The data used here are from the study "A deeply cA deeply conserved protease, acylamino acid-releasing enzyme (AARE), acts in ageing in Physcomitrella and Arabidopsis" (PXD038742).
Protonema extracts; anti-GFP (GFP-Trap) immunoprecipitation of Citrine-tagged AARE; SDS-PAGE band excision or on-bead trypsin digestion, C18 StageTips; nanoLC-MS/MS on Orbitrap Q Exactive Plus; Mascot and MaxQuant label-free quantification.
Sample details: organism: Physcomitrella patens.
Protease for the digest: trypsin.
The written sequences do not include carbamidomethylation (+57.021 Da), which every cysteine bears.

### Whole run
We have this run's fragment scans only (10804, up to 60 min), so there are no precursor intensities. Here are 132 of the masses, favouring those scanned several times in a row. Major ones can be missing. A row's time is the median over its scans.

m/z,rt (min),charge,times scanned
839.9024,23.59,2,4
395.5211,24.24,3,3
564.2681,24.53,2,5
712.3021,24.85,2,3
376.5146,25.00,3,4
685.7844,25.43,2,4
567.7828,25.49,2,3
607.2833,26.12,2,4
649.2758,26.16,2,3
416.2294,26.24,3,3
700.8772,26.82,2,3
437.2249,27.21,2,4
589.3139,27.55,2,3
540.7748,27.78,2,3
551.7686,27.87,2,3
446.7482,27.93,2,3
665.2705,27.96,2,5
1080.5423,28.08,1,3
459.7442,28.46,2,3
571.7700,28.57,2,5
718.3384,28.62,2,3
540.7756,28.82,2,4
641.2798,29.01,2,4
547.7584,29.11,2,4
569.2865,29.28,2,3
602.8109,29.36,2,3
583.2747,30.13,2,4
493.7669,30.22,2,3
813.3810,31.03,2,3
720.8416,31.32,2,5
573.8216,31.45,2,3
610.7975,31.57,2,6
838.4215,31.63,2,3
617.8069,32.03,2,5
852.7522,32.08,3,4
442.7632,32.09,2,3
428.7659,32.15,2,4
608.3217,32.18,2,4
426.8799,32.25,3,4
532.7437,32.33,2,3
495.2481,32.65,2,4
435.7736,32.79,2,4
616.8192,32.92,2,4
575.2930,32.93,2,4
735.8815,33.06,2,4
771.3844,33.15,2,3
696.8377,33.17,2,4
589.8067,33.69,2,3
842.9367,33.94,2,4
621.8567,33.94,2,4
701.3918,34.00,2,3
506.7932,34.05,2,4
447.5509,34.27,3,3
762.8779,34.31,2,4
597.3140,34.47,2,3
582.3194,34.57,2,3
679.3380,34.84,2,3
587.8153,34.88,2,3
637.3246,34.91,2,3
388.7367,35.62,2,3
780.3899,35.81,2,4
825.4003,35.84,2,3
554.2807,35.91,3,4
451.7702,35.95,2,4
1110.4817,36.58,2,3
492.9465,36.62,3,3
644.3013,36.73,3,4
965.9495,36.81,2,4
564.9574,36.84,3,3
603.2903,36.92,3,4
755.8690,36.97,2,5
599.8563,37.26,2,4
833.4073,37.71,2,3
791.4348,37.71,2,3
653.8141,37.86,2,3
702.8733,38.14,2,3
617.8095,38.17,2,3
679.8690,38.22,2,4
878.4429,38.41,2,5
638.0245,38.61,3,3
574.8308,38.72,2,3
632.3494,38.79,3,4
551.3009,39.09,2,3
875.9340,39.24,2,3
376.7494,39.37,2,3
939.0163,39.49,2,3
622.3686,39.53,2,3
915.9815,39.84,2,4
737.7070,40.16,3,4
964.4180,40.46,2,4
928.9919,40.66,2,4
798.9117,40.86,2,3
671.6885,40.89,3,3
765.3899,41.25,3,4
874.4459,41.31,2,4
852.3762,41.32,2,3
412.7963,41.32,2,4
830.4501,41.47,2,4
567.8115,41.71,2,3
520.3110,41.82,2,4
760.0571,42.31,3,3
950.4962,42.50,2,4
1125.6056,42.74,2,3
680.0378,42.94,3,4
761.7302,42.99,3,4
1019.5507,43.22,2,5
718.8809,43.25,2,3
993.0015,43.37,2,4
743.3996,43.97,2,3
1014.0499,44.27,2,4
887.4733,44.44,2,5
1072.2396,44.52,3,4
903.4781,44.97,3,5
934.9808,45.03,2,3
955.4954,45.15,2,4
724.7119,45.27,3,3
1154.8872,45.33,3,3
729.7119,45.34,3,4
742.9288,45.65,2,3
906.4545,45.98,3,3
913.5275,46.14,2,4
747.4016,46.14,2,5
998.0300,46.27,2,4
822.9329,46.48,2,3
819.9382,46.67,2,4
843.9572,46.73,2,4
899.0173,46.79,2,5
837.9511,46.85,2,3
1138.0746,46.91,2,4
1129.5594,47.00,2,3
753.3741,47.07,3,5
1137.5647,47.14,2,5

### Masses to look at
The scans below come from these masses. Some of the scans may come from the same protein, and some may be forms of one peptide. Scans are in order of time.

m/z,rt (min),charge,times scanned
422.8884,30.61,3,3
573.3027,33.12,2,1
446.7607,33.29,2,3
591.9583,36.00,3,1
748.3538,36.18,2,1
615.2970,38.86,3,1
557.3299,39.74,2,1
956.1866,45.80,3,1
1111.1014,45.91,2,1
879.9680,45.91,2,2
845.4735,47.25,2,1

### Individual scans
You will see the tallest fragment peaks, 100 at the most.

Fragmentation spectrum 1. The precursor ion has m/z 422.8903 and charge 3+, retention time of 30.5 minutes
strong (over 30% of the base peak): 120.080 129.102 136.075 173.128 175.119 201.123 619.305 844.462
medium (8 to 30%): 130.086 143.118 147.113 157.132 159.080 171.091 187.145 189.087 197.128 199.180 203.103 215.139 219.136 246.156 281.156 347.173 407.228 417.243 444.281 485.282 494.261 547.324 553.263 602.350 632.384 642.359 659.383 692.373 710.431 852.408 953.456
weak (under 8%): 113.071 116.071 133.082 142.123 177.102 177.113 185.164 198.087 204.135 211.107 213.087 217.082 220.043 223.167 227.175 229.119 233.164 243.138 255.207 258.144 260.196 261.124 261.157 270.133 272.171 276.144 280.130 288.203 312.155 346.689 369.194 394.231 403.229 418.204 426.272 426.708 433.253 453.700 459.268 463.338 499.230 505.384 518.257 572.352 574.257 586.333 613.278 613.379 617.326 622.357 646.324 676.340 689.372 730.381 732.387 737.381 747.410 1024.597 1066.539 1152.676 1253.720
Assignments:
y1 +K: 147.113
y3 +PY: 407.228
y4 +S: 494.261
y5 +K: 622.357
y6 +D: 737.381
y6^2: 369.194
y7 +D: 852.408
y7^2: 426.708
y8 +T: 953.456
y9 +L: 1066.539
b2 +SL: 201.123
y1-H2O: 129.102
y1-NH3: 130.086
a2: 173.128
immonium Y: 136.075
Best match: SLLTDDKSPYK (confidence 0.99)

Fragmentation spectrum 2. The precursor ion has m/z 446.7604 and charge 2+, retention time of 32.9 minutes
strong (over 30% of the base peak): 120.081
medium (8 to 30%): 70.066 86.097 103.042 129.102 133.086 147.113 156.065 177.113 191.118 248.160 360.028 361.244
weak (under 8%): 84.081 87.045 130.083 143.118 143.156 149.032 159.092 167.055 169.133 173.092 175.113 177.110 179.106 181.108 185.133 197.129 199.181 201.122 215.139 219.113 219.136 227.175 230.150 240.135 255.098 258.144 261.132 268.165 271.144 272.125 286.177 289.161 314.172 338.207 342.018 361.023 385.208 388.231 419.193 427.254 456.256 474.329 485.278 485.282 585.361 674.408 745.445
Assignments:
y1 +K: 147.113
y2 +T: 248.160
y3 +L: 361.244
y4 +L: 474.329
b4: 419.193
y1-H2O: 129.102
y2-H2O: 230.150
y6-NH3^2: 338.207
a2: 173.092
AF-CO internal: 191.118
LT-H2O internal: 197.129
LL-CO internal: 199.181
LT internal: 215.139
AF internal: 219.113
LL internal: 227.175
immonium K-NH3: 84.081
immonium L/I: 86.097
immonium F: 120.081
Best match: EAFALLTK (confidence 0.55)

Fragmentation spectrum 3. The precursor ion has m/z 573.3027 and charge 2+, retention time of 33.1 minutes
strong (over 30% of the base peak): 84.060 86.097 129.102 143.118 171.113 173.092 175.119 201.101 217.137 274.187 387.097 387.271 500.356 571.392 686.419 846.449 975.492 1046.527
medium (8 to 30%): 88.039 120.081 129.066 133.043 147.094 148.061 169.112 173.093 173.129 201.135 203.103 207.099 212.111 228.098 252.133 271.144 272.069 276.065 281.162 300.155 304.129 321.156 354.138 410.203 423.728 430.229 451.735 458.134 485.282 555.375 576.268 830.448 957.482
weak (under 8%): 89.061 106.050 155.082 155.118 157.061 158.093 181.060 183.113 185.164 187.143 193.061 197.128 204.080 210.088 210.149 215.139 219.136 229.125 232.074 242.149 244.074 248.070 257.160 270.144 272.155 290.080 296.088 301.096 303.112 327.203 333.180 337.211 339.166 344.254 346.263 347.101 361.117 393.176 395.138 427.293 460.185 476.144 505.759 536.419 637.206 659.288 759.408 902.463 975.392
Assignments:
y1 +R: 175.119
y2 +V: 274.187
y3 +I: 387.271
y4 +L: 500.356
y5 +A: 571.392
y6 +D: 686.419
y7 +C: 846.449
y7^2: 423.728
y8 +E: 975.492
y9 +A: 1046.527
b2 +VA: 171.113
b3 +E: 300.155
b4 +C: 460.185
y1-NH3: 158.093
y2-NH3: 257.160
y8-H2O: 957.482
a2: 143.118
CD-CO internal: 248.070
EC-H2O internal: 272.069
CD internal: 276.065
EC internal: 290.080
CDA internal: 347.101
AEC internal: 361.117
AECD internal: 476.144
immonium L/I: 86.097
immonium D: 88.039
immonium C(cam): 133.043
Best match: VAECDALIVR (confidence 0.99)

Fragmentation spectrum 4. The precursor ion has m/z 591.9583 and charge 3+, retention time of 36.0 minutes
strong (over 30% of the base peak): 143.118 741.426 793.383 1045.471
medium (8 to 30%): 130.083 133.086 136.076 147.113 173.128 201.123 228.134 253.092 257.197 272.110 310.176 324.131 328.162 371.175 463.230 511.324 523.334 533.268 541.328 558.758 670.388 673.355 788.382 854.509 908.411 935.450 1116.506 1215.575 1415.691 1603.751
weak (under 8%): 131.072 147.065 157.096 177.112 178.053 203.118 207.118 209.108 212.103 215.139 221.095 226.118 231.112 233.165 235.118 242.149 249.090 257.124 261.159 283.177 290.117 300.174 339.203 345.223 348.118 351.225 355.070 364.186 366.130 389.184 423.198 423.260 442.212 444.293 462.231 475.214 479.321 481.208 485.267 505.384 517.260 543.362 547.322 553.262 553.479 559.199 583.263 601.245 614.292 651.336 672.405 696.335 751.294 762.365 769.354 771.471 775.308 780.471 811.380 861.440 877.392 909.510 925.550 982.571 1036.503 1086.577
Assignments:
y4: 462.231
y5 +A: 533.268
y6 +Y: 696.335
y7 +P: 793.383
y8 +D: 908.411
y9 +H: 1045.471
y10 +A: 1116.506
y10^2: 558.758
y11 +V: 1215.575
y13 +TV: 1415.691
y15 +GM: 1603.751
b3 +GLG: 228.134
b5-H2O: 442.212
a2: 143.118
GMT internal: 290.117
AHD internal: 324.131
GMTV internal: 389.184
VAHD internal: 423.198
immonium Y: 136.076
Best match: GLGMTVVAHDPYASAER (confidence 0.99)

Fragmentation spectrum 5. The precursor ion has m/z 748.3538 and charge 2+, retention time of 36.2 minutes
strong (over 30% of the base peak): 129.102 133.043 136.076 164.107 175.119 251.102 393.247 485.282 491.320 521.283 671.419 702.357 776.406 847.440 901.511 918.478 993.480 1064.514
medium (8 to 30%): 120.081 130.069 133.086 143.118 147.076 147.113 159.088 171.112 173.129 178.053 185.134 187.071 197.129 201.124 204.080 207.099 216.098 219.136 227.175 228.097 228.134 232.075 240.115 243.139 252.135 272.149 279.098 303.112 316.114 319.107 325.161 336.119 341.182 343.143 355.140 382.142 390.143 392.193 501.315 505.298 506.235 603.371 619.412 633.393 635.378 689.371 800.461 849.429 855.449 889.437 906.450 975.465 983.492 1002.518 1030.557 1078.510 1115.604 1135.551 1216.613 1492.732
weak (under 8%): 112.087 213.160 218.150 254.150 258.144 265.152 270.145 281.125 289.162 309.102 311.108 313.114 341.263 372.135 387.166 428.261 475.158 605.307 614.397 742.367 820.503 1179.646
Assignments: nothing assigned
Best match: no reliable match
Several fragments fit a peptide of similar m/z: DYGEETEGLNIVR/2 at m/z 747.86, with y1 175.119, b2 279.098, b3 336.119, y4 501.315, y5 614.397, y6 671.419, y7 800.461, y8 901.511, y9 1030.557, y11 1216.613

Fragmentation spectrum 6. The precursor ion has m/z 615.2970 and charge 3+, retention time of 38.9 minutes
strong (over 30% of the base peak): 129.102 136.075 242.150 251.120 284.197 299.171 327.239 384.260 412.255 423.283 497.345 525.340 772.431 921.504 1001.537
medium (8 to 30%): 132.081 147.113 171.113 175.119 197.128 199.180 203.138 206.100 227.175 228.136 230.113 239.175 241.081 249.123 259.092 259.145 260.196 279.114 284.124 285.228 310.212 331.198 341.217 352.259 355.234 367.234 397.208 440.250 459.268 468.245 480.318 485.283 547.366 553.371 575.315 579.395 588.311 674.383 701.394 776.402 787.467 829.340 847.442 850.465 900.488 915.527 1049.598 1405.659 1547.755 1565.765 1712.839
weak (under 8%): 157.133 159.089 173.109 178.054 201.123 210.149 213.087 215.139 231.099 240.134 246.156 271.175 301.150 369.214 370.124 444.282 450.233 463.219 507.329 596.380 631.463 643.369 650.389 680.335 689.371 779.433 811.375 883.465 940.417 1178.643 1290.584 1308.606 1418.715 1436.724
Assignments:
y1 +K: 147.113
y2 +I: 260.196
y5 +NIY: 650.389
y6 +E: 779.433
y7 +A: 850.465
y8 +A: 921.504
y9 +K: 1049.598
y10 +E: 1178.643
y12 +EE: 1436.724
y13 +E: 1565.765
y14 +F: 1712.839
b2 +MF: 279.114
y1-H2O: 129.102
y12-H2O: 1418.715
y13-H2O: 1547.755
a2: 251.120
immonium Y: 136.075
Best match: MFEEEEKAAENIYIK (confidence 0.99)
Probably mixed in: ILTQAIENLGR/2 at m/z 614.36, with y1 175.119, b2 227.175, y4 459.268, y5 588.311, y6 701.394, y7 772.431, y8 900.488, y9 1001.537

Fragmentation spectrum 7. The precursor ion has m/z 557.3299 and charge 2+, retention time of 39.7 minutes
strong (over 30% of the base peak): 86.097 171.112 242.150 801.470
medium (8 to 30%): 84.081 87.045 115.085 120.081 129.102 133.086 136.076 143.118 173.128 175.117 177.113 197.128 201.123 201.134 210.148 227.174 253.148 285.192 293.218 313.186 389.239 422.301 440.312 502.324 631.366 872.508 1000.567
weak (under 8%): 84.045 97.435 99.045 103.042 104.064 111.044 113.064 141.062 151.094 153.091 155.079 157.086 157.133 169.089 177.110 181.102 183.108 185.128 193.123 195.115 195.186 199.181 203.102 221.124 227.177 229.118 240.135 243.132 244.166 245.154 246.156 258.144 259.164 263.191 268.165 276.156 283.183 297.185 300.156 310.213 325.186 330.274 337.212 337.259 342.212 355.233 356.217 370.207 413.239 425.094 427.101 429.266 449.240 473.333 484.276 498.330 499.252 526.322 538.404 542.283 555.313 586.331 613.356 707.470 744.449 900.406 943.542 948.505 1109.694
Assignments:
y2 +EK: 276.156
y3 +L: 389.239
y4 +L: 502.324
y5 +E: 631.366
y6 +I: 744.449
y7 +G: 801.470
y8 +A: 872.508
y9 +A: 943.542
y10 +G: 1000.567
b2 +LG: 171.112
b3 +A: 242.150
b4 +A: 313.186
b5 +G: 370.207
y1-H2O: 129.102
y2-H2O: 258.144
y5-H2O: 613.356
a2: 143.118
a4: 285.192
a5: 342.212
LL-CO internal: 199.181
LL internal: 227.174
IE internal: 243.132
GIE internal: 300.156
IEL internal: 356.217
GIEL internal: 413.239
immonium E-H2O: 84.045
immonium K-NH3: 84.081
immonium L/I: 86.097
Best match: LGAAGIELLEK (confidence 0.99)

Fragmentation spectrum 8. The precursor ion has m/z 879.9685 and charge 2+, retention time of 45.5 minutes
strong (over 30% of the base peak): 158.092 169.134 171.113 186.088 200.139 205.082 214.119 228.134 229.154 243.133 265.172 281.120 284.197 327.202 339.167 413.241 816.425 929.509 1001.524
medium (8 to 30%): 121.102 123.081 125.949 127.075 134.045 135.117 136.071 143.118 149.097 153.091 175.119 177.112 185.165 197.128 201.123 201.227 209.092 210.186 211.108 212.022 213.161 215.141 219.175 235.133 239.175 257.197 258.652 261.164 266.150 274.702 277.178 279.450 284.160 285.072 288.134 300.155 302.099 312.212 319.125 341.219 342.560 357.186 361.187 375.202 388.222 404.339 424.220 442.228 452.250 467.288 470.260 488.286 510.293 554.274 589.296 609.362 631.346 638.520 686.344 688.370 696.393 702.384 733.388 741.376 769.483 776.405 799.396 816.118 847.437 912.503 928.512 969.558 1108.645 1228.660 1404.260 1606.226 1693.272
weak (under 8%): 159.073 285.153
Assignments:
y1 +D: 134.045
y2 +A: 205.082
y3 +N: 319.125
b2 +GL: 171.113
b3 +I: 284.197
b4 +E: 413.241
b5 +P: 510.293
b6 +V: 609.362
b7 +S: 696.393
b10 +SAF: 1001.524
b12 +IN: 1228.660
y3-NH3: 302.099
y7-NH3: 741.376
a2: 143.118
Best match: GLIEPVSSAFINLVNAD (confidence 0.99)

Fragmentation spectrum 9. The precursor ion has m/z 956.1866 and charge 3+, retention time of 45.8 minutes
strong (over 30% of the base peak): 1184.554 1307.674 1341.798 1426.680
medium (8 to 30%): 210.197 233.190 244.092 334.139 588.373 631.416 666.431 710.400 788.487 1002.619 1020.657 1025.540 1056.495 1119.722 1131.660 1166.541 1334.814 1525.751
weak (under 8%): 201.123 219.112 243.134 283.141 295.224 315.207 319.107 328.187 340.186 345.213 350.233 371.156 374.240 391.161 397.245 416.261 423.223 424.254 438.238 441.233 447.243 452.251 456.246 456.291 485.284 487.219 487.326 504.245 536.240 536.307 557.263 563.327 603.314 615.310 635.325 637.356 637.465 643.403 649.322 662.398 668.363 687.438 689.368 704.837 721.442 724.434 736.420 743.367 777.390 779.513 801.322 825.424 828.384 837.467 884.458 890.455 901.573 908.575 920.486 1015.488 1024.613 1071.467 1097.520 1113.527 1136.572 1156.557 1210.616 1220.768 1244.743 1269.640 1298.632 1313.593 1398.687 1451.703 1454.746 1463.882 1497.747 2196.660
Assignments:
y4: 374.240
y5 +I: 487.326
y6 +T: 588.373
y7 +V: 687.438
y8 +T: 788.487
y9 +I: 901.573
y10 +T: 1002.619
y11 +E: 1131.660
y12 +L: 1244.743
y13 +P: 1341.798
b2 +IS: 201.123
b5 +EER: 615.310
b6 +Q: 743.367
b9 +PTD: 1056.495
b10^2 +G: 557.263
b11 +A: 1184.554
b12^2 +I: 649.322
b13 +E: 1426.680
b14 +V: 1525.751
y13-H2O^2: 662.398
b11-H2O: 1166.541
b13-H2O^2: 704.837
a11: 1156.557
a13: 1398.687
a14: 1497.747
DGA internal: 244.092
PLE internal: 340.186
PTDG internal: 371.156
PLET internal: 441.233
Best match: ISEERQPTDGAIEVPLETITVTIAGVK (confidence 0.99)
Probably mixed in: LVDQFPGQSIDFFGALR/2 at m/z 955.49, with b3 328.187, y4 416.261, b4 456.246, y5 563.327, b5 603.314, y6 710.400, y7 825.424, y9 1025.540, y11 1210.616, y12 1307.674, y13 1454.746

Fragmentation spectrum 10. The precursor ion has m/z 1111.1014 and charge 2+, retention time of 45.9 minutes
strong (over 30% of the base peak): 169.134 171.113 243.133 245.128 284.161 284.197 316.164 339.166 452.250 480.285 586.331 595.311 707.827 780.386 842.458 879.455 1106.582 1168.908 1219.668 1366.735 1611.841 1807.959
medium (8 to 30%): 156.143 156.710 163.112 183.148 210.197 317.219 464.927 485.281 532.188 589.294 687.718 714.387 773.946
Assignments:
y3 +VAK: 317.219
y4 +Y: 480.285
y5 +D: 595.311
y7 +NA: 780.386
y8 +V: 879.455
y10 +NL: 1106.582
y11 +I: 1219.668
y12 +F: 1366.735
y15 +SSA: 1611.841
y17 +PV: 1807.959
b2 +GL: 171.113
b3 +I: 284.197
IE internal: 243.133
PVS internal: 284.161
Best match: GLIEPVSSAFINLVNADYVAK isolated at M+1 (confidence 0.99)

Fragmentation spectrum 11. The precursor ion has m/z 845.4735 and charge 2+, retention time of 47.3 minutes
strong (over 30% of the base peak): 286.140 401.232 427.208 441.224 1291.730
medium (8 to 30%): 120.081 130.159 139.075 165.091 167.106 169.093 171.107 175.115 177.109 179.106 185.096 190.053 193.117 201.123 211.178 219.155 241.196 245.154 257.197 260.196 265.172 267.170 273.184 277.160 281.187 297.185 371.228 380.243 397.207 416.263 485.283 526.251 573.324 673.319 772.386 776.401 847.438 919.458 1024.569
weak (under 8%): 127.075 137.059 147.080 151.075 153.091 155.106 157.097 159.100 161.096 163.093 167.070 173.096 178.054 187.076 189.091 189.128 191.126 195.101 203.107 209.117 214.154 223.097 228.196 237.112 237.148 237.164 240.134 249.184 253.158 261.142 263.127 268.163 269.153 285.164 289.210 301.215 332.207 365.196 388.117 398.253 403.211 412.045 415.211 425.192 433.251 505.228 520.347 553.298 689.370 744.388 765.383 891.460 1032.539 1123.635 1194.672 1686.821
Assignments:
y2 +KL: 260.196
y4 +FL: 520.347
y8: 1024.569
y9 +V: 1123.635
y10 +A: 1194.672
y11 +P: 1291.730
b3 +LGD: 286.140
immonium F: 120.081
Best match: LGDIPAVEEFVFLKL (confidence 0.99)

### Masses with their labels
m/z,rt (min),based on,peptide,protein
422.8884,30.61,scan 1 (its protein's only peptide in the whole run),SLLTDDKSPYK,Rhodanese domain-containing protein (A9TJL4) (rests on one peptide)
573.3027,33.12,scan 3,VAECDALIVR,D-3-phosphoglycerate dehydrogenase (A0A2K1JUU3)
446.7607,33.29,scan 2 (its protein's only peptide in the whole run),EAFALLTK (uncertain),"Pentacotripeptide-repeat region of PRORP domain-containing protein (A0A7I4FNX8), if the peptide is right (rests on one peptide)"
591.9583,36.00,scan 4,GLGMTVVAHDPYASAER,D-3-phosphoglycerate dehydrogenase (A0A2K1JUU3)
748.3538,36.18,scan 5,no label,-
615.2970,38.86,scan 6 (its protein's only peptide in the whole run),MFEEEEKAAENIYIK,Uncharacterized protein (A9TVT2) (rests on one peptide)
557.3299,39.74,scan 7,LGAAGIELLEK,D-3-phosphoglycerate dehydrogenase (A0A2K1JUU3)
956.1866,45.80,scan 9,ISEERQPTDGAIEVPLETITVTIAGVK,D-3-phosphoglycerate dehydrogenase (A0A2K1JUU3)
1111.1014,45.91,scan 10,GLIEPVSSAFINLVNADYVAK isolated at M+1,D-3-phosphoglycerate dehydrogenase (A0A2K1JUU3)
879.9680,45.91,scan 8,GLIEPVSSAFINLVNAD,D-3-phosphoglycerate dehydrogenase (A0A2K1JUU3)
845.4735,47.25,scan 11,LGDIPAVEEFVFLKL,D-3-phosphoglycerate dehydrogenase (A0A2K1JUU3)

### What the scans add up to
- Scans 3, 4, 7, 8, 9, 10 and 11: 7 peptides of D-3-phosphoglycerate dehydrogenase (LOC112288750, A0A2K1JUU3, Physcomitrium patens). These scans cover residues 112-122, 141-150, 263-279, 479-499, 505-531 and 631-645 of its 645 residues.